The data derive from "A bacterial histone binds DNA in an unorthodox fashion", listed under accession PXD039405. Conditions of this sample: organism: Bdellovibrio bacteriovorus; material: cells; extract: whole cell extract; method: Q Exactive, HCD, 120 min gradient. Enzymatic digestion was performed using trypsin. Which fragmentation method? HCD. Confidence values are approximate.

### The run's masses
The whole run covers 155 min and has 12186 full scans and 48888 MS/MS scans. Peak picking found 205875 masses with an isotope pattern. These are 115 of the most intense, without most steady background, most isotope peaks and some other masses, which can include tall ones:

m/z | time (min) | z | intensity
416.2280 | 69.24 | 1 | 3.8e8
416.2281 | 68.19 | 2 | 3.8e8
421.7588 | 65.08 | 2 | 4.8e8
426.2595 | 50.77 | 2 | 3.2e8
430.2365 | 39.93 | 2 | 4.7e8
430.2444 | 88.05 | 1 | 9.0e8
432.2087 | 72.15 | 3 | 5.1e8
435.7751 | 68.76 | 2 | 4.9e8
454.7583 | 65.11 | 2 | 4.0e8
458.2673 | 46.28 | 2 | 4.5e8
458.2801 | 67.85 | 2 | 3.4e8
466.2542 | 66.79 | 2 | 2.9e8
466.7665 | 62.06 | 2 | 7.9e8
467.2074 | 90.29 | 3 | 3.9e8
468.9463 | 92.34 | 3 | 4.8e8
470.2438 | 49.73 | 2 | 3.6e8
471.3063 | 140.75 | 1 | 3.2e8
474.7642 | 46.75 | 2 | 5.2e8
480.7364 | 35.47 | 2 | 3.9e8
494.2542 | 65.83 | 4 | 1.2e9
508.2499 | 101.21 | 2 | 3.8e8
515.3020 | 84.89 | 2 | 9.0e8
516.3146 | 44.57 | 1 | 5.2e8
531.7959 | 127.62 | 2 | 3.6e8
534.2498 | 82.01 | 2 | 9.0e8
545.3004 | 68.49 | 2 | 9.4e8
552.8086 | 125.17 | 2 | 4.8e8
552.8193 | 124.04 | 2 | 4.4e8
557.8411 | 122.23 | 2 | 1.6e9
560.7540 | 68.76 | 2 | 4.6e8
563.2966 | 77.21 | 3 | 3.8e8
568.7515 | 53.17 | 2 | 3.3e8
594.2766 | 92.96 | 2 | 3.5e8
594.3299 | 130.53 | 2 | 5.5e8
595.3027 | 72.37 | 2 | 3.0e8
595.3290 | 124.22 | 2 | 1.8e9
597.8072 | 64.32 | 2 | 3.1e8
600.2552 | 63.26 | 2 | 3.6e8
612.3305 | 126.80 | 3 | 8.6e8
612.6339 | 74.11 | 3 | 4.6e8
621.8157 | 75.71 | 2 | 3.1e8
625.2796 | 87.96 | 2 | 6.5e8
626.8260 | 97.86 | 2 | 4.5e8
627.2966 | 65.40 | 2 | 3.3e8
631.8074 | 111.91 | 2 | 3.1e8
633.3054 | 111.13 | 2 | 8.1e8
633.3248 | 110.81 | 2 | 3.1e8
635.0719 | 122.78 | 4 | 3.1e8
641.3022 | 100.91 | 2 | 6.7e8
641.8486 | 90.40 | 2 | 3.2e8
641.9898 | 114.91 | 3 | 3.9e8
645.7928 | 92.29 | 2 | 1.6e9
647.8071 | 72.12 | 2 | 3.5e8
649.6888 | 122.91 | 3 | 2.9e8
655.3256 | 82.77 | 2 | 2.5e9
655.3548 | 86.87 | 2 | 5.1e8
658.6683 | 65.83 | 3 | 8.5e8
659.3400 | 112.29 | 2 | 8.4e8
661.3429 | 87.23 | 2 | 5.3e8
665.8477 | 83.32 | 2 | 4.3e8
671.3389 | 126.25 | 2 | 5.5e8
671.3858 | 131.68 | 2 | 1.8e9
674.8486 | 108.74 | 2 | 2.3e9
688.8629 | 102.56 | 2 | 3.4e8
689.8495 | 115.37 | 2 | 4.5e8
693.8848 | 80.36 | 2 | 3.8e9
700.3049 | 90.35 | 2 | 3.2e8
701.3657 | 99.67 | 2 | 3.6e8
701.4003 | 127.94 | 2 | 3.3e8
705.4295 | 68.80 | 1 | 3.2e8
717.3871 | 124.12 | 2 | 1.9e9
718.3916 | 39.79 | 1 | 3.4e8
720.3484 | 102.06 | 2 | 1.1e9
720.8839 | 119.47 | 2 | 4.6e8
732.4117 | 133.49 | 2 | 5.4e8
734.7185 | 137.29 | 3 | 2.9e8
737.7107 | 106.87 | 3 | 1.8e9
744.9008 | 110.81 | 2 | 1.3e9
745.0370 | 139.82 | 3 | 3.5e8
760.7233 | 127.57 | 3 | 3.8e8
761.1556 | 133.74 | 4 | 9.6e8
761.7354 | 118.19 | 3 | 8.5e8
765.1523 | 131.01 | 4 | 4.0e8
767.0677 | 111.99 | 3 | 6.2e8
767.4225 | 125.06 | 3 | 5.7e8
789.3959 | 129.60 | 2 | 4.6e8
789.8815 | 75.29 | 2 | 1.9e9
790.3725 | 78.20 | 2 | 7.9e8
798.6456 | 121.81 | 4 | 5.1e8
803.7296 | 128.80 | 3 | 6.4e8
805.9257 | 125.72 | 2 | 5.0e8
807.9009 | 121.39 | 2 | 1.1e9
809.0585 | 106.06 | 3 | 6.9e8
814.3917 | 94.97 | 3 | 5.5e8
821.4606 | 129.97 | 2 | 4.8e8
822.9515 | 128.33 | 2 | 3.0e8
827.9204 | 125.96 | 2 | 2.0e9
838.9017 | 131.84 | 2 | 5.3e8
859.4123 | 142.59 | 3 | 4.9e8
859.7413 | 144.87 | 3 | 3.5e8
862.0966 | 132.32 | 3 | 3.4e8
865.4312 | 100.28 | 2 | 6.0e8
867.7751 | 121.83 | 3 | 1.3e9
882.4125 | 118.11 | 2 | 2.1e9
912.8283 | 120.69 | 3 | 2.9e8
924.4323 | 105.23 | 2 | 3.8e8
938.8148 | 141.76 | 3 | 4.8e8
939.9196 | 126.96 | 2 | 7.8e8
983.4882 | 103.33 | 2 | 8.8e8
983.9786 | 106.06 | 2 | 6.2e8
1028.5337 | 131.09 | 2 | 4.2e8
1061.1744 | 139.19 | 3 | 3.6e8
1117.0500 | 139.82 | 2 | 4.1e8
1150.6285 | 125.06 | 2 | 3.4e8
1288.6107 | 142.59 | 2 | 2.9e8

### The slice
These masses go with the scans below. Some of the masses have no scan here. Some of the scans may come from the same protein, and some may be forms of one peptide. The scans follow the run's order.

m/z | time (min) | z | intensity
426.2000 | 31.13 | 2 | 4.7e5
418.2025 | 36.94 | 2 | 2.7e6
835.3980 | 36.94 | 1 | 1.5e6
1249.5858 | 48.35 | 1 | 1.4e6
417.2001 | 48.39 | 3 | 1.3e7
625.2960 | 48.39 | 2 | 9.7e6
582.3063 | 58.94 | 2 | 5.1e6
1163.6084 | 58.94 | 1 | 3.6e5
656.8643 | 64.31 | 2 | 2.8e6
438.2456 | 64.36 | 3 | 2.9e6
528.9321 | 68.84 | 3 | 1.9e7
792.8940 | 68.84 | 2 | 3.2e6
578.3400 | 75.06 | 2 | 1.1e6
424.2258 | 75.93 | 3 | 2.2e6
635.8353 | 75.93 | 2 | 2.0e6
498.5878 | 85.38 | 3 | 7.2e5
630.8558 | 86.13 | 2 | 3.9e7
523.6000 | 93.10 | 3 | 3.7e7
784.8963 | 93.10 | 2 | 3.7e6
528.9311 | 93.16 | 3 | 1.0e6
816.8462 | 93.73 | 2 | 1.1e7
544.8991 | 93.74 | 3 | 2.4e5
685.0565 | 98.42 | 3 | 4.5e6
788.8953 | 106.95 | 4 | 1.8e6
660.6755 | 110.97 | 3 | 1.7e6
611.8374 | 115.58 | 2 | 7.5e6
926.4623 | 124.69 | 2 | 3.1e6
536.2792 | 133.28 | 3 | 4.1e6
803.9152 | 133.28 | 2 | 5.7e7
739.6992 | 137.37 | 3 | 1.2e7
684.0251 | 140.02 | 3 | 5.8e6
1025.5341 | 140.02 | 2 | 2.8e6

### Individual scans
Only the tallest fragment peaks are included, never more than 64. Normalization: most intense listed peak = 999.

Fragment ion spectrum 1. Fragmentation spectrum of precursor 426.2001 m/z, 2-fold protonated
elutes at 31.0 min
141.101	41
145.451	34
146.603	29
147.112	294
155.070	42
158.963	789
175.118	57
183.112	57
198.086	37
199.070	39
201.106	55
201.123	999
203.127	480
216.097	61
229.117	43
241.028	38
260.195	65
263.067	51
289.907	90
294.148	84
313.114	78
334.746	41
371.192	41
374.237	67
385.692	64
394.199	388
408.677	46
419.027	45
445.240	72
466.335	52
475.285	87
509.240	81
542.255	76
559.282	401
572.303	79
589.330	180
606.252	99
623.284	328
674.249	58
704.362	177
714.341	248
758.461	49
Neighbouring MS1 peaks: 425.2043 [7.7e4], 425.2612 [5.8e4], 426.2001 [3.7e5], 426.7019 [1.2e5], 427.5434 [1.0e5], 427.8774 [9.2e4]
Matched peaks: 147.112 (y1+); 199.070 (b2-CH4SO+); 260.195 (y2+); 263.067 (b2+); 313.114 (b3-CH4SO+); 374.237 (y3+); 394.199 (parent-CH4SO++); 475.285 (y4+); 572.303 (y5-NH3+); 589.330 (y5+); 704.362 (y6+)
Top hit: M[Oxidation]DNTNLK (confidence 0.99)

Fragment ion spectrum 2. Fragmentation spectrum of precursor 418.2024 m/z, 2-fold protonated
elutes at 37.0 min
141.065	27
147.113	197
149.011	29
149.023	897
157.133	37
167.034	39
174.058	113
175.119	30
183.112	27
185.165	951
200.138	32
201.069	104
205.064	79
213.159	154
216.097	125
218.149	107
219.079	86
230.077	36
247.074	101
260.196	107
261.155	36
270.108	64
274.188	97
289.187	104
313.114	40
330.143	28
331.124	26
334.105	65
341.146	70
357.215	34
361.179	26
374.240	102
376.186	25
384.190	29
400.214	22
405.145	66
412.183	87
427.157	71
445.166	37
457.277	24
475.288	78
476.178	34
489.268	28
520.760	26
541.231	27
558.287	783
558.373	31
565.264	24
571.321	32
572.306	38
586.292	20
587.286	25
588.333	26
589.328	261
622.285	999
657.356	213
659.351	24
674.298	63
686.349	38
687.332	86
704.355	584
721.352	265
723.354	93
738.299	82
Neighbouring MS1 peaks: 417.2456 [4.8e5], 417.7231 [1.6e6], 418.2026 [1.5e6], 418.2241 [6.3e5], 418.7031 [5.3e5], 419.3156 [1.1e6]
Relative to scan 1, this peptide measures about 16.00 Da lighter. The peaks in common include that scan's y1+, y2+, y3+, y4+, y5+ and y6+. Shifted by that mass: that scan's b2+ to 247.074.
Matched peaks: 147.113 (y1+); 219.079 (a2+); 247.074 (b2+); 260.196 (y2+); 313.114 (DNT-H2O internal); 330.143 (NTN internal); 331.124 (DNT internal); 357.215 (y3-NH3+); 374.240 (y3+); 445.166 (DNTN internal); 457.277 (y4-H2O+); 475.288 (y4+); 571.321 (y5-H2O+); 572.306 (y5-NH3+); 589.328 (y5+); 686.349 (y6-H2O+); 687.332 (y6-NH3+); 704.355 (y6+)
Top hit: MDNTNLK (confidence 0.99)
Probable second peptide in the scan: LVGM[Oxidation]EAAK, charge 2, m/z 417.72; its peaks: 213.159 (b2+); 218.149 (y2+); 289.187 (y3+); 565.264 (y5+); 622.285 (y6+); 721.352 (y7+)

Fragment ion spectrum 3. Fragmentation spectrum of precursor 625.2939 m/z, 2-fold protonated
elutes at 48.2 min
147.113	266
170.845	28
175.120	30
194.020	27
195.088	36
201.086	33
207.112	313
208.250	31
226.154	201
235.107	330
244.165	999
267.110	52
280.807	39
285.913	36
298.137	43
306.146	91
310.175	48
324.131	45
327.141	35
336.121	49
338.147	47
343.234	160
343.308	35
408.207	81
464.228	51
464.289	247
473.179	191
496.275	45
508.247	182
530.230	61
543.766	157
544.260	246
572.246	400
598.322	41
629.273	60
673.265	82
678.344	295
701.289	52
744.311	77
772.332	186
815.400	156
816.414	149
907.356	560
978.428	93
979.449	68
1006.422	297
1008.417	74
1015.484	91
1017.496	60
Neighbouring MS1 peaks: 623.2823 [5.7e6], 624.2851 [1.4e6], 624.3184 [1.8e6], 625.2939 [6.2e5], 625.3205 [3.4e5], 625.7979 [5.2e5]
Matched peaks: 147.113 (y1+); 195.088 (HG internal); 201.086 (AE internal); 207.112 (a2+); 226.154 (y2-H2O+); 235.107 (b2+); 244.165 (y2+); 267.110 (EH internal); 306.146 (b3+); 324.131 (EHG internal); 336.121 (GYD internal); 338.147 (AEH internal); 343.234 (y3+); 408.207 (y7++); 473.179 (HGYD internal); 508.247 (y9++); 543.766 (y10++); 572.246 (b5+); 629.273 (b6+); 678.344 (y6+); 815.400 (y7+); 907.356 (b8+); 978.428 (a9+); 1006.422 (b9+); 1015.484 (y9+)
Top hit: YAAEHGYDVPK (confidence 0.99)

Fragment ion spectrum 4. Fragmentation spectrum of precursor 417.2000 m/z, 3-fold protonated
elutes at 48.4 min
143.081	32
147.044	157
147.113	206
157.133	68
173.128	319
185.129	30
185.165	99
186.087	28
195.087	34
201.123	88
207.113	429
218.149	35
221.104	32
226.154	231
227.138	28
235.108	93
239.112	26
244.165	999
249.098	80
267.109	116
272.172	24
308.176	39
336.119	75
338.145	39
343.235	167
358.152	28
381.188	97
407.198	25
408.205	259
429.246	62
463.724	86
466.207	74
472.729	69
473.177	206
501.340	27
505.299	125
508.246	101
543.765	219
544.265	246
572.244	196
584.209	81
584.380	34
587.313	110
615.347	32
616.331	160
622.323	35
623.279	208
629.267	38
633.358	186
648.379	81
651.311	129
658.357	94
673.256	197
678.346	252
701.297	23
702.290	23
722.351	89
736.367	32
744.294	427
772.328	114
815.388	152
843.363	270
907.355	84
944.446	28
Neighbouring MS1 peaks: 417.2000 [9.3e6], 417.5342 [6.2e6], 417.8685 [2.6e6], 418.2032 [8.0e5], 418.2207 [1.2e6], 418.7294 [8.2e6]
Same neutral mass as scan 3, in a different charge state and at about the same time. Shared peaks include scan 3's b8+, y1+, y2+, y3+, y6+, y7++, y9++ and y10++.
Matched peaks: 147.113 (y1+); 207.113 (a2+); 226.154 (y2-H2O+); 227.138 (y2-NH3+); 235.108 (b2+); 244.165 (y2+); 336.119 (GYD internal); 338.145 (AEH internal); 343.235 (y3+); 358.152 (HGY internal); 408.205 (y7++); 463.724 (y8-H2O++); 472.729 (y8++); 473.177 (HGYD internal); 508.246 (y9++); 543.765 (y10++); 544.265 (y10++ iso1); 572.244 (b5+); 629.267 (b6+); 678.346 (y6+); 907.355 (b8+); 944.446 (y8+)
Top hit: YAAEHGYDVPK (confidence 0.99)

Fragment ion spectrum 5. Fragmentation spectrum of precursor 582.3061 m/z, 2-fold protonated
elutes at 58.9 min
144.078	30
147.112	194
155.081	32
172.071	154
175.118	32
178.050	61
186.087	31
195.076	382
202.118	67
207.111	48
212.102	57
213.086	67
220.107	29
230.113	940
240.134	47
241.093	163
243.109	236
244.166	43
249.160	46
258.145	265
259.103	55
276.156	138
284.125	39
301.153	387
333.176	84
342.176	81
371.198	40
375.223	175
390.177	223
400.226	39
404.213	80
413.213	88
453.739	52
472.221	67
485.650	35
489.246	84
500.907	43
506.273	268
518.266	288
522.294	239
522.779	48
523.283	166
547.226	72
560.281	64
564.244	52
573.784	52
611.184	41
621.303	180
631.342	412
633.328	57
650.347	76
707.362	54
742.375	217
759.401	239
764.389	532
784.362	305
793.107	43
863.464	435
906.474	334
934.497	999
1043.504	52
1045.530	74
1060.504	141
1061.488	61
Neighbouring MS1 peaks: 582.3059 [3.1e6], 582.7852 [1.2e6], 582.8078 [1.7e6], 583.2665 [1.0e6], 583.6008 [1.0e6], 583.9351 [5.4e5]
Matched peaks: 147.112 (y1+); 202.118 (a2+); 212.102 (b2-H2O+); 213.086 (b2-NH3+); 230.113 (b2+); 243.109 (NQ internal); 258.145 (y2-H2O+); 276.156 (y2+); 284.125 (b3-NH3+); 301.153 (b3+); 342.176 (VNQ internal); 375.223 (y3+); 390.177 (NQF internal); 400.226 (b4+); 413.213 (QAVN internal); 489.246 (VNQF internal); 522.294 (y4+); 522.779 (y9-H2O++); 573.784 (parent-NH3++); 633.328 (y5-NH3+); 650.347 (y5+); 764.389 (y6+); 863.464 (y7+); 934.497 (y8+); 1045.530 (y9-NH3+)
Top hit: TQAVNQFVEK (confidence 0.99)

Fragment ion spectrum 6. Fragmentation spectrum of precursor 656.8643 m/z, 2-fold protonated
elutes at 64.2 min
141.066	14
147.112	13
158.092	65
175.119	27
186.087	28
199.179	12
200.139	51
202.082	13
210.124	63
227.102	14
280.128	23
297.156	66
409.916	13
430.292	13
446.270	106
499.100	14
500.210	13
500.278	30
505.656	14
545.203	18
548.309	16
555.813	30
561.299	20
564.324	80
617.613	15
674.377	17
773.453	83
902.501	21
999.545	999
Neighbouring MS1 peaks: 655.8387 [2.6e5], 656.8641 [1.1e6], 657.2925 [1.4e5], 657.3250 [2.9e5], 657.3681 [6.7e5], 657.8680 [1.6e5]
Matched peaks: 158.092 (a2+); 175.119 (y1+); 186.087 (b2+); 200.139 (AK internal); 227.102 (PE internal); 297.156 (b3-NH3+); 446.270 (y4+); 500.278 (y9++); 555.813 (y10-NH3++); 561.299 (y5+); 564.324 (y10++); 674.377 (y6+); 773.453 (y7+); 902.501 (y8+); 999.545 (y9+)
Top hit: NAKPEVLDSIAR (confidence 0.99)

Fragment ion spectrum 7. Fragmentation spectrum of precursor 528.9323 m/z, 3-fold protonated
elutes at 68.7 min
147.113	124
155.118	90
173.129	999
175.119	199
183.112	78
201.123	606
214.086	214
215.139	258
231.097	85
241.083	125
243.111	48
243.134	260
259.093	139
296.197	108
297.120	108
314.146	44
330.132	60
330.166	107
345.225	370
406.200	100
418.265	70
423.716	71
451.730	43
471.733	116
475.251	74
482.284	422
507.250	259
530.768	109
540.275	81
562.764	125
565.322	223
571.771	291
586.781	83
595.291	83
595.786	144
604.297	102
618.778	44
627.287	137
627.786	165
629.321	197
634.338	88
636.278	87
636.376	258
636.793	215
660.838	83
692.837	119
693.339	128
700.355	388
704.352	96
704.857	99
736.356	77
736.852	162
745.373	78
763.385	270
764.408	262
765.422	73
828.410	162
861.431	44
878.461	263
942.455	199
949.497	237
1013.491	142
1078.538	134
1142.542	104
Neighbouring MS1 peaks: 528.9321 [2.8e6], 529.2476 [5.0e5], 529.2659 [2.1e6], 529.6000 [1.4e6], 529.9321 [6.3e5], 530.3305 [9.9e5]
Matched peaks: 173.129 (a2+); 175.119 (y1+); 183.112 (b2-H2O+); 201.123 (b2+); 215.139 (LE-CO internal); 231.097 (EE-CO internal); 241.083 (EE-H2O internal); 243.111 (NQ internal); 243.134 (LE internal); 259.093 (EE internal); 296.197 (b3-H2O+); 314.146 (ANQ internal); 330.132 (EEA internal); 330.166 (SLE internal); 345.225 (y3+); 406.200 (y7-NH3++); 471.733 (y8++); 475.251 (y9-CH4SO++); 482.284 (y4+); 507.250 (y9++); 562.764 (y10-H2O++); 565.322 (y5-CH4SO+); 571.771 (y10++); 627.287 (y11-H2O++); 627.786 (y11-NH3++); 629.321 (y5+); 660.838 (y12-CH4SO++); 692.837 (y12++); 693.339 (y12++ iso1); 700.355 (y6+); 704.352 (y13-CH4SO++); 704.857 (y13-CH4SO++ iso1); 736.356 (y13++); 828.410 (y7+); 878.461 (y8-CH4SO+); 942.455 (y8+); 949.497 (y9-CH4SO+); 1013.491 (y9+); 1078.538 (y10-CH4SO+); 1142.542 (y10+)
Top hit: LSLEEANQAM[Oxidation]HGLR (confidence 0.99)

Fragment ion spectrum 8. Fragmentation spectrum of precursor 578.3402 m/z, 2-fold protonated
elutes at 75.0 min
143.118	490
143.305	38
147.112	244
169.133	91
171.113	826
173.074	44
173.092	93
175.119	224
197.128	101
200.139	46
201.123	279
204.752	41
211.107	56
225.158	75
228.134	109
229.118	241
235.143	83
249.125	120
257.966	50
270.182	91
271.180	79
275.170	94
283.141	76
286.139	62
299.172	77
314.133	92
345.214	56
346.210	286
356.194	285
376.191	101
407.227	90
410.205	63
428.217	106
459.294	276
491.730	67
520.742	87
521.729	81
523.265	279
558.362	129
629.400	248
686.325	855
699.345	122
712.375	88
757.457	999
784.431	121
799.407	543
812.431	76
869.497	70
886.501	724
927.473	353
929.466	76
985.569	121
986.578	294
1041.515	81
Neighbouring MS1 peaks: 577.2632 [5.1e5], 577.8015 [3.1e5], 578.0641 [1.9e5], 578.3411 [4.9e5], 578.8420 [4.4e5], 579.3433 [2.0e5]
Matched peaks: 143.118 (a2+); 147.112 (y1+); 171.113 (b2+); 200.139 (y2-H2O+); 201.123 (y2-NH3+); 211.107 (VE-H2O internal); 229.118 (VE internal); 270.182 (b3+); 275.170 (y3+); 286.139 (VEG internal); 299.172 (GAAV internal); 346.210 (y4+); 459.294 (y5+); 558.362 (y6+); 629.400 (y7+); 757.457 (y9+); 886.501 (y10+); 985.569 (y11+)
Top hit: VAVEGAAVIAGAK (confidence 0.99)

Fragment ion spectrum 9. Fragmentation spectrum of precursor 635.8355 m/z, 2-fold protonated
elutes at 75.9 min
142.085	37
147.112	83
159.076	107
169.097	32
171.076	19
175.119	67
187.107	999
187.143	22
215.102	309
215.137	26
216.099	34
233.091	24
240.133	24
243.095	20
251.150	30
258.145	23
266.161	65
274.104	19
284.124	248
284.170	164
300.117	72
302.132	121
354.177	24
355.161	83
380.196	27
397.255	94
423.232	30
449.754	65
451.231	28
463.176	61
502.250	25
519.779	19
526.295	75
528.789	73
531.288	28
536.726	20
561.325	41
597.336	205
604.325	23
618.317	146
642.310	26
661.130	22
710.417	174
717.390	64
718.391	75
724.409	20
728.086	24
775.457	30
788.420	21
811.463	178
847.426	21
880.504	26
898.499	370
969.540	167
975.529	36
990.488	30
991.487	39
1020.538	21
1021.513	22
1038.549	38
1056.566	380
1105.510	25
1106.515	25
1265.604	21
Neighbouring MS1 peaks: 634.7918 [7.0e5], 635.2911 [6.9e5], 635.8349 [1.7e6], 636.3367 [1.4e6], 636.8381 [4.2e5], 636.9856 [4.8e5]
Matched peaks: 147.112 (y1+); 159.076 (SA internal); 187.107 (a2+); 187.143 (TL-CO internal); 215.102 (b2+); 215.137 (TL internal); 240.133 (VSA-H2O internal); 251.150 (LH internal); 258.145 (VSA internal); 266.161 (y2-H2O+); 284.124 (b3-H2O+); 284.170 (y2+); 302.132 (b3+); 355.161 (b4-H2O+); 397.255 (y3+); 449.754 (y8++); 451.231 (AELH internal); 519.779 (y10-H2O++); 526.295 (y4+); 528.789 (y10++); 597.336 (y5+); 710.417 (y6+); 811.463 (y7+); 898.499 (y8+); 969.540 (y9+); 1038.549 (y10-H2O+); 1056.566 (y10+)
Top hit: DVSASTLAELHK (confidence 0.99)
Probable second peptide in the scan: YDDSAVSGIADR, charge 2, m/z 634.79; its peaks: 175.119 (y1+); 531.288 (y5+); 618.317 (y6+); 717.390 (y7+); 788.420 (y8+); 990.488 (y10+); 1105.510 (y11+)

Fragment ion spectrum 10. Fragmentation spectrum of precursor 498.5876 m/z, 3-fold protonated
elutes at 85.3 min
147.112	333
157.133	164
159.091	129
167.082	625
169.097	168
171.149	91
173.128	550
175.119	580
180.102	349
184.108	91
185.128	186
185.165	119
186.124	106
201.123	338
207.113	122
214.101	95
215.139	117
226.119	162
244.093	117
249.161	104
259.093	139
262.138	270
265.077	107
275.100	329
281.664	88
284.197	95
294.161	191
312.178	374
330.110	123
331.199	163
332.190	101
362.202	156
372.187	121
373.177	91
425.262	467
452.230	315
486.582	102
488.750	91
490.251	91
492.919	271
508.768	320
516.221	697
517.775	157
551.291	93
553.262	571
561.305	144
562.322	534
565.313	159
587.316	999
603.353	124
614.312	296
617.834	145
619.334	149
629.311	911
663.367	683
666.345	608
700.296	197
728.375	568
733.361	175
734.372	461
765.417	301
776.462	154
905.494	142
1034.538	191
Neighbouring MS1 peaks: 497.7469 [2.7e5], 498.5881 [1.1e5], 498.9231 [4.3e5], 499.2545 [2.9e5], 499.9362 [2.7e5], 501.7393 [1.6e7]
Matched peaks: 175.119 (y1+); 281.664 (y4++); 312.178 (y2+); 330.110 (b3-NH3+); 332.190 (y5++); 425.262 (y3+); 492.919 (parent-NH3+++); 508.768 (y8-H2O++); 517.775 (y8++); 562.322 (y4+); 565.313 (y9-H2O++); 617.834 (y10++); 663.367 (y5+); 700.296 (b6-H2O+); 776.462 (y6+); 905.494 (y7+); 1034.538 (y8+)
Top hit: QMSLEELTHLHR (confidence 0.99)

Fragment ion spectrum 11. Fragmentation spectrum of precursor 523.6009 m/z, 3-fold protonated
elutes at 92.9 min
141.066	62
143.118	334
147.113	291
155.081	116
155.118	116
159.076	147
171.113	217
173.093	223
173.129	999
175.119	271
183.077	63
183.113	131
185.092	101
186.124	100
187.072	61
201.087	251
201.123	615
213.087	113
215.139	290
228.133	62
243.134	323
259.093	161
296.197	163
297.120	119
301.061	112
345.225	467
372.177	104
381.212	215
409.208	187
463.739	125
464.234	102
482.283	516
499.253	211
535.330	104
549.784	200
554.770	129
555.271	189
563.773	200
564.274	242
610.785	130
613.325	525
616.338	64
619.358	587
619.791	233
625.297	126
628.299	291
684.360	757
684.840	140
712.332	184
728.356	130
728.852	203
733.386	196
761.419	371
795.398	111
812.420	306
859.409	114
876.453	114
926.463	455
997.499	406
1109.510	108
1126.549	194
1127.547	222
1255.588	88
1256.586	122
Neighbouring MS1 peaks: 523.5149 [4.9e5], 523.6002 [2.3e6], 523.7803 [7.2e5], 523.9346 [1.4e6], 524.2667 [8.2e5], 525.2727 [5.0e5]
Against scan 7, the neutral mass is about 15.99 Da lighter. Shared peaks include that scan's b2+, y1+, y3+ and y4+. Shifted by that mass, divided by the ion's charge: that scan's y5+ to 613.325, y6+ to 684.360, y7+ to 812.420, y8+ to 926.463, y8++ to 463.739.
Matched peaks: 143.118 (GL-CO internal); 171.113 (GL internal); 173.093 (EA-CO internal); 173.129 (a2+); 175.119 (y1+); 183.077 (EA-H2O internal); 183.113 (b2-H2O+); 201.087 (EA internal); 201.123 (b2+); 215.139 (LE-CO internal); 243.134 (LE internal); 259.093 (EE internal); 296.197 (b3-H2O+); 345.225 (y3+); 372.177 (LEE internal); 463.739 (y8++); 482.283 (y4+); 499.253 (y9++); 554.770 (y10-H2O++); 563.773 (y10++); 564.274 (y10++ iso1); 613.325 (y5+); 628.299 (y11++); 684.360 (y6+); 684.840 (y12++); 728.356 (y13++); 728.852 (y13++ iso1); 795.398 (y7-NH3+); 812.420 (y7+); 926.463 (y8+); 997.499 (y9+); 1109.510 (y10-NH3+); 1126.549 (y10+); 1127.547 (y10+ iso1); 1255.588 (y11+); 1256.586 (y11+ iso1)
Top hit: LSLEEANQAMHGLR (confidence 0.99)

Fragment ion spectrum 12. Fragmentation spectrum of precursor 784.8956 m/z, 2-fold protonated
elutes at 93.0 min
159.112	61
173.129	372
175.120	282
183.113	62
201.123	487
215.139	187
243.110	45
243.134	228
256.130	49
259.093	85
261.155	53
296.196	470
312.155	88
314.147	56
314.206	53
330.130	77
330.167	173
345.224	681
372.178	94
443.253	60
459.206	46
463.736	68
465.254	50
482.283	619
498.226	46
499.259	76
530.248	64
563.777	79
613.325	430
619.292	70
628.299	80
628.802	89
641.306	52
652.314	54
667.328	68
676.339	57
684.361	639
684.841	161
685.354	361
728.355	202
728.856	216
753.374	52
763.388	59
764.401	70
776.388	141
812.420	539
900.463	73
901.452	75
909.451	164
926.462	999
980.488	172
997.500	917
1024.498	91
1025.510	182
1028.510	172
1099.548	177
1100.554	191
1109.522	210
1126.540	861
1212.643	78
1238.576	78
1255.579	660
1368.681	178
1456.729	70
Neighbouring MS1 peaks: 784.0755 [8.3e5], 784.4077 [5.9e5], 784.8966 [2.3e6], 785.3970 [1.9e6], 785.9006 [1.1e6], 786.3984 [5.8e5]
The same neutral mass as scan 11, at another charge and at about the same time. The peaks in common include that scan's y9+, y9++, y10+, y10++, y11+, y11++, y12++ and y13++.
Matched peaks: 173.129 (a2+); 175.120 (y1+); 183.113 (b2-H2O+); 201.123 (b2+); 215.139 (LE-CO internal); 243.110 (NQ internal); 243.134 (LE internal); 259.093 (EE internal); 296.196 (b3-H2O+); 312.155 (SLE-H2O internal); 314.147 (ANQ internal); 314.206 (b3+); 330.130 (EEA internal); 330.167 (SLE internal); 345.224 (y3+); 372.178 (LEE internal); 443.253 (b4+); 459.206 (SLEE internal); 463.736 (y8++); 465.254 (y4-NH3+); 482.283 (y4+); 499.259 (y9++); 563.777 (y10++); 613.325 (y5+); 619.292 (y11-H2O++); 628.299 (y11++); 628.802 (y11++ iso1); 641.306 (b12++); 667.328 (y6-NH3+); 684.361 (y6+); 684.841 (y12++); 728.355 (y13++); 728.856 (y13++ iso1); 776.388 (parent-NH3++); 812.420 (y7+); 909.451 (y8-NH3+); 926.462 (y8+); 980.488 (y9-NH3+); 997.500 (y9+); 1109.522 (y10-NH3+); 1126.540 (y10+); 1238.576 (y11-NH3+); 1255.579 (y11+); 1368.681 (y12+)
Top hit: LSLEEANQAMHGLR (confidence 0.99)

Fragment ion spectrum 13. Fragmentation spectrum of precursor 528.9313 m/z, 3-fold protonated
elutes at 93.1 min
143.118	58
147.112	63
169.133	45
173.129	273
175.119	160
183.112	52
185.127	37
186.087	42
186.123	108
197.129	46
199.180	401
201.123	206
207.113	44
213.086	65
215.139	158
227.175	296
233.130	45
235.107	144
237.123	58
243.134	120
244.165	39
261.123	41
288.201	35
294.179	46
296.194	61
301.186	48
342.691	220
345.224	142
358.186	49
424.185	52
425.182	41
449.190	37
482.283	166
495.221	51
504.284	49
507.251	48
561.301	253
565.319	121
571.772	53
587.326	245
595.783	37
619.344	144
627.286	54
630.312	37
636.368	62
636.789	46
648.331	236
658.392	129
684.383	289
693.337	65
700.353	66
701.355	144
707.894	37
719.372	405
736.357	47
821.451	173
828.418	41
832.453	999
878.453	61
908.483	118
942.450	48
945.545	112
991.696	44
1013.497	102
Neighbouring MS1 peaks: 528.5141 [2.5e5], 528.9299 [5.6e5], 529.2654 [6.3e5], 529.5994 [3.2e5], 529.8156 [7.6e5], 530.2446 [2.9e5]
Same precursor as scan 7, but 24 min later. Shared peaks include that scan's y4+, y6+, y7+, y8+, y9+, y9++, y10++ and y13++.
Matched peaks: 173.129 (a2+); 175.119 (y1+); 183.112 (b2-H2O+); 201.123 (b2+); 233.130 (y4-NH3++); 288.201 (y2+); 296.194 (b3-H2O+); 345.224 (y3+); 482.283 (y4+); 507.251 (y9++); 565.319 (y5-CH4SO+); 571.772 (y10++); 627.286 (y11-H2O++); 700.353 (y6+); 736.357 (y13++); 828.418 (y7+); 878.453 (y8-CH4SO+); 942.450 (y8+); 1013.497 (y9+)
Top hit: LSLEEANQAM[Oxidation]HGLR (confidence 0.99)
Probable second peptide in the scan: LLLASPYGPK, charge 2, m/z 529.82; its peaks: 147.112 (y1+); 227.175 (b2+); 244.165 (y2+); 301.186 (y3+); 561.301 (y5+); 648.331 (y6+); 719.372 (y7+); 832.453 (y8+); 945.545 (y9+)

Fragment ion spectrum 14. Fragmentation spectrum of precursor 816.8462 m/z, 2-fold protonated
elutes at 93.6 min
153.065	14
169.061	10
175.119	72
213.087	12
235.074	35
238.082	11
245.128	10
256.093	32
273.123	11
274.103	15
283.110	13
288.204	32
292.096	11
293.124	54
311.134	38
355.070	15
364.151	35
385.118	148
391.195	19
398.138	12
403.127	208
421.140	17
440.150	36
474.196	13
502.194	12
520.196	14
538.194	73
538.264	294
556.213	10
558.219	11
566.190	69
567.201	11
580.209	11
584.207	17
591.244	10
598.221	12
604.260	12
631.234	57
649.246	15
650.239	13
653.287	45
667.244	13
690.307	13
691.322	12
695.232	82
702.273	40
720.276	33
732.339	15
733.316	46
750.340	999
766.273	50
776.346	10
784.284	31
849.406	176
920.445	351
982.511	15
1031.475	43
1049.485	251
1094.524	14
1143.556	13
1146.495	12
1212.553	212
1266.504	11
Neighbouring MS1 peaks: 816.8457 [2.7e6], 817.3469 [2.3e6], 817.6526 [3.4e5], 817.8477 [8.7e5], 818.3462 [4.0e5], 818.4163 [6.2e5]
Matched peaks: 169.061 (b2-H2O+); 175.119 (y1+); 213.087 (PD internal); 235.074 (SM[Oxidation] internal); 256.093 (b3-H2O+); 274.103 (b3+); 292.096 (GSM[Oxidation] internal); 364.151 (YEA internal); 391.195 (y3+); 398.138 (SM[Oxidation]Y internal); 403.127 (b4-H2O+); 421.140 (b4+); 440.150 (M[Oxidation]YE internal); 538.264 (y4+); 566.190 (b5-H2O+); 584.207 (b5+); 649.246 (b6-CH4SO+); 653.287 (y5+); 695.232 (b6-H2O+); 732.339 (y6-H2O+); 733.316 (y6-NH3+); 750.340 (y6+); 766.273 (b7-H2O+); 784.284 (b7+); 849.406 (y7+); 920.445 (y8+); 1031.475 (y9-H2O+); 1049.485 (y9+); 1212.553 (y10+)
Top hit: EGSM[Oxidation]YEAVPDFSER (confidence 0.99)

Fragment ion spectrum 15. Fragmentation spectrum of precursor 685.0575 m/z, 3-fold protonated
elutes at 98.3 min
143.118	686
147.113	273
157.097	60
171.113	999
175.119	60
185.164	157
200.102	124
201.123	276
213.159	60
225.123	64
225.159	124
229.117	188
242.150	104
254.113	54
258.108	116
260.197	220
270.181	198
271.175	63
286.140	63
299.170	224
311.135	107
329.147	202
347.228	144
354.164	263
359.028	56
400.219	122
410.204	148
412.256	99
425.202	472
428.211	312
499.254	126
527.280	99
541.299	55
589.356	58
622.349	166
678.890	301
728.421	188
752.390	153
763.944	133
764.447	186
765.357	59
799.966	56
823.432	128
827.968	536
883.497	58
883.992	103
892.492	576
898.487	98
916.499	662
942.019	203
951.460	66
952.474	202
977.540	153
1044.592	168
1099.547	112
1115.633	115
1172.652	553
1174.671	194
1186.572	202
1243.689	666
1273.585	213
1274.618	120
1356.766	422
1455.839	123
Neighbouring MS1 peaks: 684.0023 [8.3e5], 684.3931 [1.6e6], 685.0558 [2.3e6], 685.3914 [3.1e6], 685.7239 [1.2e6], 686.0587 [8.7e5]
Relative to scan 8, this peptide measures about 897.48 Da heavier. Recurring here: scan 8's b2+, b3+ and y1+. Shifted by that mass: that scan's y3+ to 1172.652 (y11+ here), y4+ to 1243.689 (y12+ here), y5+ to 1356.766 (y13+ here), y6+ to 1455.839 (y14+ here).
Matched peaks: 143.118 (a2+); 147.113 (y1+); 171.113 (b2+); 185.164 (VI-CO internal); 200.102 (GAA internal); 201.123 (SL internal); 213.159 (VI internal); 229.117 (VE internal); 242.150 (AAV internal); 258.108 (EGA internal); 260.197 (y2+); 270.181 (b3+); 286.140 (VEG internal); 299.170 (GAAV internal); 329.147 (EGAA internal); 347.228 (y3+); 527.280 (b6+); 589.356 (y5+); 622.349 (y12++); 678.890 (y13++); 728.421 (y14++); 763.944 (y15++); 764.447 (y15++ iso1); 827.968 (y17++); 892.492 (y18++); 898.487 (y8-H2O+); 916.499 (y8+); 942.019 (y19++); 977.540 (y20++); 1044.592 (y9+); 1115.633 (y10+); 1172.652 (y11+); 1243.689 (y12+); 1356.766 (y13+); 1455.839 (y14+)
Top hit: VAVEGAAVIAGAKPTEIESLK (confidence 0.99)

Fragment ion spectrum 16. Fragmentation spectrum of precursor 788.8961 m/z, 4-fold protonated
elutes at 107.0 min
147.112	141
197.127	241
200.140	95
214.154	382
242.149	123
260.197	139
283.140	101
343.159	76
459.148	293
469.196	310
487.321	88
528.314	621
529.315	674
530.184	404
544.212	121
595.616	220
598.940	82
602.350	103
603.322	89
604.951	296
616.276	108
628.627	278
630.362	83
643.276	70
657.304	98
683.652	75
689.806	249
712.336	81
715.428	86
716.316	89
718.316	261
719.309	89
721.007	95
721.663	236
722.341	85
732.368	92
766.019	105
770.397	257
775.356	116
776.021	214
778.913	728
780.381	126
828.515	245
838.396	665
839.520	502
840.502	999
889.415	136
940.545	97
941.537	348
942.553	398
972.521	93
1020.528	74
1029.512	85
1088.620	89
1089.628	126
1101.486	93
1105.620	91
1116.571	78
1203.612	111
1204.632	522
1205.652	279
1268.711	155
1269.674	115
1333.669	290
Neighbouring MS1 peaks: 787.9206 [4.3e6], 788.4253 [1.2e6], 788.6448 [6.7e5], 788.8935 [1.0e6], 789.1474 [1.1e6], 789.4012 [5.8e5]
Matched peaks: 147.112 (y1+); 260.197 (y2+); 343.159 (LDN internal); 487.321 (y4+); 544.212 (b5+); 602.350 (y5+); 604.951 (b17+++); 628.627 (b18+++); 657.304 (b6+); 715.428 (y6+); 721.007 (b20+++); 775.356 (b21+++); 828.515 (y7+); 838.396 (b16++); 1088.620 (y9-NH3+); 1089.628 (y9-NH3+ iso1); 1105.620 (y9+); 1203.612 (y21-H2O++); 1268.711 (y10+)
Top hit: SGFDHIANKPHASPTDHAYNYLLDNLLK with an M+1 precursor (confidence 0.90)

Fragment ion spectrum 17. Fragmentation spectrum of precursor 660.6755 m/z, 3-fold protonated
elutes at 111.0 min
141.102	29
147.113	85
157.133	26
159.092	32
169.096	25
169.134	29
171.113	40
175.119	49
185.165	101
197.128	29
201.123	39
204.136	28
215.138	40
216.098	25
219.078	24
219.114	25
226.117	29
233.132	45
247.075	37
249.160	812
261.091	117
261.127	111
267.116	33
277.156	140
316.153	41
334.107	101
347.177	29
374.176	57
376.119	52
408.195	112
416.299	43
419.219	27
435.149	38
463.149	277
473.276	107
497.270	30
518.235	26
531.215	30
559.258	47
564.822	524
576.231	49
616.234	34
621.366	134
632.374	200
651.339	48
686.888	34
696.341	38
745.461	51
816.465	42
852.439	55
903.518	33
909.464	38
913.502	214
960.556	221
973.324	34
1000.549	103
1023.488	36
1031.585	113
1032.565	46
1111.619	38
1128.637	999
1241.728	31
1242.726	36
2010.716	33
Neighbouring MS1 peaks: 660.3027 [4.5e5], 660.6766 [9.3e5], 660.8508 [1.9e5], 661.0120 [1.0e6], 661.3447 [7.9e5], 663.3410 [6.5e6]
Matched peaks: 141.102 (PA-CO internal); 147.113 (y1+); 169.096 (PA internal); 201.123 (LS internal); 216.098 (AGS internal); 226.117 (PAG internal); 247.075 (DM internal); 249.160 (a2+); 261.091 (ME internal); 277.156 (b2+); 316.153 (LSD internal); 334.107 (SDM internal); 374.176 (MEL internal); 376.119 (DME internal); 416.299 (y3+); 463.149 (SDME internal); 497.270 (PAGSAI internal); 564.822 (y11++); 621.366 (y12++); 632.374 (y5+); 745.461 (y6+); 852.439 (y16++); 903.518 (y8+); 960.556 (y9+); 1031.585 (y10+); 1111.619 (y11-NH3+); 1128.637 (y11+); 1241.728 (y12+); 1242.726 (y12+ iso1)
Top hit: YLSDMELPAGSAISELRK (confidence 0.98)

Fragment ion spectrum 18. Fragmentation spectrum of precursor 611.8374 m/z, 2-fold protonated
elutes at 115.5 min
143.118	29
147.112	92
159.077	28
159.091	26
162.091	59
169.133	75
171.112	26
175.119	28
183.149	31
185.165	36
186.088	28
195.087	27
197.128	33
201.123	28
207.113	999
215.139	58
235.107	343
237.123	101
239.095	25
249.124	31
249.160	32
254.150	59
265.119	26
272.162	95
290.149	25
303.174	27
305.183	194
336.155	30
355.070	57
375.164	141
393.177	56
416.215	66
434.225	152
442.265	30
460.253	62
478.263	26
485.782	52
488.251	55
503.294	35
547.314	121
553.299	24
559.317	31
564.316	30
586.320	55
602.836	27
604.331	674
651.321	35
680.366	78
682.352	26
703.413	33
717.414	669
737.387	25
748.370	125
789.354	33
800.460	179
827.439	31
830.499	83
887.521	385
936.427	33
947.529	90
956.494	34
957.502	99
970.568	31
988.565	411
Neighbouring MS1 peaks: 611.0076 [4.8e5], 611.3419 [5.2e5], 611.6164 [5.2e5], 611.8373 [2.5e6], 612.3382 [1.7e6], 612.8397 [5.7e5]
Matched peaks: 143.118 (GI-CO internal); 147.112 (y1+); 159.077 (TG internal); 171.112 (GI internal); 207.113 (a2+); 235.107 (b2+); 249.124 (FT internal); 254.150 (TGI-H2O internal); 272.162 (TGI internal); 305.183 (y3+); 336.155 (b3+); 375.164 (b4-H2O+); 393.177 (b4+); 416.215 (y4-H2O+); 434.225 (y4+); 485.782 (y10-H2O++); 488.251 (b5-H2O+); 547.314 (y5+); 559.317 (y11-H2O++); 586.320 (y6-H2O+); 602.836 (parent-H2O++); 604.331 (y6+); 717.414 (y7+); 830.499 (y8+); 887.521 (y9+); 957.502 (b10-H2O+); 988.565 (y10+)
Top hit: SFTGILGLEGTK (confidence 0.99)

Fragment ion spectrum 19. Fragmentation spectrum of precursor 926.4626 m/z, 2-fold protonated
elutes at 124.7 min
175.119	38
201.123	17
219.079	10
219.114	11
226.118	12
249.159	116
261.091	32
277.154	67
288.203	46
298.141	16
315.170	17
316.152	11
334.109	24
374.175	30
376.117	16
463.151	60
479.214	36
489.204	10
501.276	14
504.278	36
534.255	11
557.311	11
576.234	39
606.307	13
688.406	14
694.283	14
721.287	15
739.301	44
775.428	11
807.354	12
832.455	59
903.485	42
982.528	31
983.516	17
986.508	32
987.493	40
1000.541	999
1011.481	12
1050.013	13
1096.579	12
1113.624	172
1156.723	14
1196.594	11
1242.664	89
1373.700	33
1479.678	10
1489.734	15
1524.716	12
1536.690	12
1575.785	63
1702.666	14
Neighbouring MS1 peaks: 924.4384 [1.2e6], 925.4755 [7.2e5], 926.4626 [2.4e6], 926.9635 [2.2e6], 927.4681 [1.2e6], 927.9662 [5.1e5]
Compared with scan 17, this peptide measures about 128.09 Da lighter. Shared peaks include that scan's b2+. Shifted by that mass: that scan's y3+ to 288.203 (y2+ here), y5+ to 504.278 (y4+ here), y8+ to 775.428 (y7+ here), y9+ to 832.455 (y8+ here), y10+ to 903.485 (y9+ here).
Matched peaks: 175.119 (y1+); 201.123 (LS internal); 226.118 (PAG internal); 249.159 (a2+); 261.091 (ME internal); 277.154 (b2+); 288.203 (y2+); 298.141 (LSD-H2O internal); 316.152 (LSD internal); 334.109 (SDM internal); 374.175 (MEL internal); 376.117 (DME internal); 463.151 (SDME internal); 479.214 (b4+); 489.204 (DMEL internal); 504.278 (y4+); 557.311 (y11++); 688.406 (y6+); 721.287 (b6-H2O+); 739.301 (b6+); 775.428 (y7+); 832.455 (y8+); 903.485 (y9+); 982.528 (y10-H2O+); 983.516 (y10-NH3+); 1000.541 (y10+); 1096.579 (y11-NH3+); 1113.624 (y11+); 1242.664 (y12+); 1373.700 (y13+); 1575.785 (y15+)
Top hit: YLSDMELPAGSAISELR (confidence 0.99)

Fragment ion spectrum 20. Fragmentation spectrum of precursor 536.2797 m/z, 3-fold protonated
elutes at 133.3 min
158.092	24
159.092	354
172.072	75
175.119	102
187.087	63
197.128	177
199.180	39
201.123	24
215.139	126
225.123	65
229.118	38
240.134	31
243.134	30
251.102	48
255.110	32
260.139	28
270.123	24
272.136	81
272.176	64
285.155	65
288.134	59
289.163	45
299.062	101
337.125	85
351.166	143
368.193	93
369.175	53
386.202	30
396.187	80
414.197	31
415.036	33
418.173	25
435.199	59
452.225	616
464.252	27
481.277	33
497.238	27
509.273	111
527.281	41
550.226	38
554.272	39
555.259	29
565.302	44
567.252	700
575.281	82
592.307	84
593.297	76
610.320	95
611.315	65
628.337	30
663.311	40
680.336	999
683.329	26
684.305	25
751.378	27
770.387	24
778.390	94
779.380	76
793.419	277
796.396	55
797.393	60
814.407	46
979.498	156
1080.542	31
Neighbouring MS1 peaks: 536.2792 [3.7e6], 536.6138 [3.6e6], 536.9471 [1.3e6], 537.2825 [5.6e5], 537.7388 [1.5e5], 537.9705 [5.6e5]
Matched peaks: 158.092 (y1-NH3+); 159.092 (immonium W); 172.072 (GN internal); 175.119 (y1+); 201.123 (LD-CO internal); 215.139 (a2+); 225.123 (b2-H2O+); 229.118 (LD internal); 243.134 (b2+); 260.139 (TW-CO internal); 270.123 (TW-H2O internal); 272.136 (y2-NH3+); 285.155 (IGN internal); 288.134 (TW internal); 289.163 (y2+); 386.202 (a4+); 396.187 (b4-H2O+); 414.197 (b4+); 435.199 (y3-NH3+); 452.225 (y3+); 509.273 (b5-H2O+); 527.281 (b5+); 550.226 (y4-NH3+); 567.252 (y4+); 610.320 (b6-H2O+); 663.311 (y5-NH3+); 680.336 (y5+); 793.419 (y6+); 796.396 (b7-H2O+); 814.407 (b7+); 979.498 (y7+); 1080.542 (y8+)
Top hit: EIGNLTWILDYNR (confidence 0.99)

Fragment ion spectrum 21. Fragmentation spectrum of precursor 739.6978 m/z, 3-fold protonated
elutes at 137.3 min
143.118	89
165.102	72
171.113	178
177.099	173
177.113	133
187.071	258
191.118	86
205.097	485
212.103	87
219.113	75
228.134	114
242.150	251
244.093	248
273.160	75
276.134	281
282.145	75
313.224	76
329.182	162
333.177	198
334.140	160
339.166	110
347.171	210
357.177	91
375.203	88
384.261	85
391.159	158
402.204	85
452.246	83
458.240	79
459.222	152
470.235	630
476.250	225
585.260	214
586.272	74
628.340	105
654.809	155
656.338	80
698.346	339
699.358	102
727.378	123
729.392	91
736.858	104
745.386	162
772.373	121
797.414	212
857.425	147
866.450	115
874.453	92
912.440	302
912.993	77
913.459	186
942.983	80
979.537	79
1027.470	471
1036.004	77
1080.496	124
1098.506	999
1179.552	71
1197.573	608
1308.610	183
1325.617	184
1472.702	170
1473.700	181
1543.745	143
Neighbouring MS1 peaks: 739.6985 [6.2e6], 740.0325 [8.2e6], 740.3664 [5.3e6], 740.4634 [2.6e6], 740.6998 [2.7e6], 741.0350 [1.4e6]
Matched peaks: 143.118 (GL-CO internal); 171.113 (GL internal); 177.099 (a2+); 187.071 (GE internal); 191.118 (AF-CO internal); 205.097 (b2+); 219.113 (AF internal); 228.134 (QV internal); 242.150 (GLA internal); 244.093 (GEG internal); 276.134 (FQ internal); 333.177 (y3+); 334.140 (b3+); 347.171 (AFQ internal); 357.177 (GEGL internal); 375.203 (FQV internal); 391.159 (b4+); 470.235 (y4+); 585.260 (y5+); 654.809 (y12-NH3++); 656.338 (b7-H2O+); 698.346 (y6+); 727.378 (b8-H2O+); 736.858 (y13++); 745.386 (b8+); 772.373 (y14++); 797.414 (y7+); 857.425 (y16++); 874.453 (b9-H2O+); 912.440 (y8+); 1027.470 (y9+); 1080.496 (y10-H2O+); 1098.506 (y10+); 1179.552 (y11-H2O+); 1197.573 (y11+); 1308.610 (y12-NH3+); 1472.702 (y13+); 1473.700 (y13+ iso1); 1543.745 (y14+)
Top hit: FGEGLGLAFQVADDVLDHGEK (confidence 0.99)

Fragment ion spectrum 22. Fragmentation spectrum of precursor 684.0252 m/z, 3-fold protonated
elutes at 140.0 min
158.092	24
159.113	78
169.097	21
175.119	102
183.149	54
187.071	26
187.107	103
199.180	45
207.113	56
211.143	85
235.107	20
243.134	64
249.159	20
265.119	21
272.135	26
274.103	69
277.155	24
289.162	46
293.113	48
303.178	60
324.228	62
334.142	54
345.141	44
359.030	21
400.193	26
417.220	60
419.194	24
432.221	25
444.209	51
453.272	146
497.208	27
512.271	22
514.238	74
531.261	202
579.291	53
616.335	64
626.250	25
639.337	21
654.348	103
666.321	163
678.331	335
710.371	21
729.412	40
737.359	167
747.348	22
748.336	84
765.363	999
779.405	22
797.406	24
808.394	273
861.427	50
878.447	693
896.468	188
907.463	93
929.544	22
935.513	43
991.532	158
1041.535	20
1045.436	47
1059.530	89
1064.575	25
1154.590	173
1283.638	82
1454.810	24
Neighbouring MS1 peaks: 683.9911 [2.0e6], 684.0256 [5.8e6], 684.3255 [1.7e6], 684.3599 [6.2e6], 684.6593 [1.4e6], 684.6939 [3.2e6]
Matched peaks: 158.092 (y1-NH3+); 159.113 (a2+); 169.097 (b2-H2O+); 175.119 (y1+); 183.149 (PL-CO internal); 187.107 (b2+); 207.113 (SF-CO internal); 211.143 (PL internal); 235.107 (SF internal); 243.134 (LE internal); 249.159 (YL-CO internal); 265.119 (EY-CO internal); 272.135 (y2-NH3+); 274.103 (SAD internal); 277.155 (YL internal); 289.162 (y2+); 293.113 (EY internal); 324.228 (PLL internal); 345.141 (SADA internal); 400.193 (y3-NH3+); 417.220 (y3+); 444.209 (b5+); 453.272 (PLLE internal); 514.238 (y4-NH3+); 531.261 (y4+); 616.335 (PLLEY internal); 654.348 (b7+); 678.331 (y5+); 729.412 (PLLEYL internal); 747.348 (y6-H2O+); 748.336 (y6-NH3+); 765.363 (y6+); 861.427 (y7-NH3+); 878.447 (y7+); 896.468 (b9+); 991.532 (y8+); 1059.530 (b10+); 1154.590 (y9+); 1283.638 (y10+)
Top hit: VSADAPLLEYLISFNQNR (confidence 0.99)
Probable second peptide in the scan: ADFYEFGVDVVAASFEQR, charge 3, m/z 683.99; its peaks: 187.071 (b2+); 303.178 (y2+); 334.142 (b3+); 432.221 (y3+); 579.291 (y4+); 666.321 (y5+); 737.359 (y6+); 808.394 (y7+); 907.463 (y8+)

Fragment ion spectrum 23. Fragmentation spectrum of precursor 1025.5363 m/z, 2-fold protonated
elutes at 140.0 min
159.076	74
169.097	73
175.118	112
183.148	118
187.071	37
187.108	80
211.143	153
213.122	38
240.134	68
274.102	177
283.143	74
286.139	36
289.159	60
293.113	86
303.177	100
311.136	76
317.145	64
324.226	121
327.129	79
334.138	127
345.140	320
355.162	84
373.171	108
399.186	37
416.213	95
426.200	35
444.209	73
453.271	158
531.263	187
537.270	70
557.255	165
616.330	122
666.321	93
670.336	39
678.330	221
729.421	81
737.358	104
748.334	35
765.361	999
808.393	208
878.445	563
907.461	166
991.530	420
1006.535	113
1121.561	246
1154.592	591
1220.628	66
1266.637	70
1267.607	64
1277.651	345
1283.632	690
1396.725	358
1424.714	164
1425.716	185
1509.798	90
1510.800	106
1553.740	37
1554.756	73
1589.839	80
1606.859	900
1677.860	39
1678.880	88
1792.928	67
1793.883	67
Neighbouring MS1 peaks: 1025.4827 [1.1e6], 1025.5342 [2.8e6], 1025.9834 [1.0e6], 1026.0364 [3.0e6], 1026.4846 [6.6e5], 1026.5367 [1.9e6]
Same neutral mass as scan 22, at another charge and at about the same time. Shared peaks include scan 22's y2+, y4+, y5+, y6+, y7+, y8+, y9+ and y10+.
Matched peaks: 159.076 (SA internal); 169.097 (b2-H2O+); 175.118 (y1+); 183.148 (PL-CO internal); 187.108 (b2+); 211.143 (PL internal); 240.134 (b3-H2O+); 274.102 (SAD internal); 289.159 (y2+); 293.113 (EY internal); 324.226 (PLL internal); 345.140 (SADA internal); 355.162 (b4-H2O+); 373.171 (b4+); 416.213 (a5+); 426.200 (b5-H2O+); 444.209 (b5+); 453.271 (PLLE internal); 531.263 (y4+); 616.330 (PLLEY internal); 678.330 (y5+); 729.421 (PLLEYL internal); 748.334 (y6-NH3+); 765.361 (y6+); 878.445 (y7+); 991.530 (y8+); 1154.592 (y9+); 1283.632 (y10+); 1396.725 (y11+); 1509.798 (y12+); 1510.800 (y12+ iso1); 1589.839 (y13-NH3+); 1606.859 (y13+); 1792.928 (y15+)
Top hit: VSADAPLLEYLISFNQNR (confidence 0.99)
Probable second peptide in the scan: ADFYEFGVDVVAASFEQR, charge 2, m/z 1025.48; its peaks: 187.071 (b2+); 303.177 (y2+); 334.138 (b3+); 666.321 (y5+); 737.358 (y6+); 808.393 (y7+); 907.461 (y8+); 1006.535 (y9+); 1121.561 (y10+); 1220.628 (y11+); 1277.651 (y12+); 1424.714 (y13+)

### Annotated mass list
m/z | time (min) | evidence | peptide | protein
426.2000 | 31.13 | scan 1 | M[Oxidation]DNTNLK | ace
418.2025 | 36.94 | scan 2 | MDNTNLK | ace
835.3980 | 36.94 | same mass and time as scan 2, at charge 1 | MDNTNLK | ace
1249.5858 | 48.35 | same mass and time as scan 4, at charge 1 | YAAEHGYDVPK | ace
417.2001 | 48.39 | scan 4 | YAAEHGYDVPK | ace
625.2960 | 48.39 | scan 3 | YAAEHGYDVPK | ace
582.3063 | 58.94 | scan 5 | TQAVNQFVEK | yqiD
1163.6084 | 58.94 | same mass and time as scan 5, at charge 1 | TQAVNQFVEK | yqiD
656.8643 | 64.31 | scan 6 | NAKPEVLDSIAR | ace
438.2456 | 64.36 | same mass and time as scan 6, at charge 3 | NAKPEVLDSIAR | ace
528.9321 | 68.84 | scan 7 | LSLEEANQAM[Oxidation]HGLR | ace
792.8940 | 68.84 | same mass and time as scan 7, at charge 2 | LSLEEANQAM[Oxidation]HGLR | ace
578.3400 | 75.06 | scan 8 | VAVEGAAVIAGAK | yqiD
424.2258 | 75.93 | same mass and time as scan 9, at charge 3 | DVSASTLAELHK | yqiD
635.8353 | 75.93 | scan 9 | DVSASTLAELHK | yqiD
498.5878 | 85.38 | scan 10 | QMSLEELTHLHR | yqiD
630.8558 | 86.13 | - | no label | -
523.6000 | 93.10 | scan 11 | LSLEEANQAMHGLR | ace
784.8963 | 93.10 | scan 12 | LSLEEANQAMHGLR | ace
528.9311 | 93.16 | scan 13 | LSLEEANQAM[Oxidation]HGLR | ace
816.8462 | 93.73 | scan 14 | EGSM[Oxidation]YEAVPDFSER | ace
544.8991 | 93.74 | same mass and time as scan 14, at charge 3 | EGSM[Oxidation]YEAVPDFSER | ace
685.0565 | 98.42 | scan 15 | VAVEGAAVIAGAKPTEIESLK | yqiD
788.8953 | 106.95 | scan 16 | SGFDHIANKPHASPTDHAYNYLLDNLLK with an M+1 precursor | ace
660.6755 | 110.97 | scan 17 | YLSDMELPAGSAISELRK | yqiD
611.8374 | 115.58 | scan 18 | SFTGILGLEGTK | yqiD
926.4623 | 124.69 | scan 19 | YLSDMELPAGSAISELR | yqiD
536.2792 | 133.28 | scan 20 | EIGNLTWILDYNR | ace
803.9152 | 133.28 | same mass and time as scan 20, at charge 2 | EIGNLTWILDYNR | ace
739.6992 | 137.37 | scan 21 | FGEGLGLAFQVADDVLDHGEK | yqiD
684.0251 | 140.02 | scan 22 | VSADAPLLEYLISFNQNR | yqiD
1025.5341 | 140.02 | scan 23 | VSADAPLLEYLISFNQNR | yqiD

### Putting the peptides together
- Scans 1, 2, 3, 4, 6, 7, 11, 12, 13, 14, 16 and 20: 7 peptides of Pyruvate dehydrogenase E1 component (ace, Q6MQR6). These scans cover residues 1-19, 68-95, 101-114, 160-170 and 185-211 of its 938 residues.
- Scans 5, 8, 9, 10, 15, 17, 18, 19, 21, 22 and 23: 10 peptides of Geranyltranstransferase (yqiD, Q6MR95). These scans cover residues 15-42, 174-185, 194-214, 216-236, 242-253 and 258-287 of its 289 residues.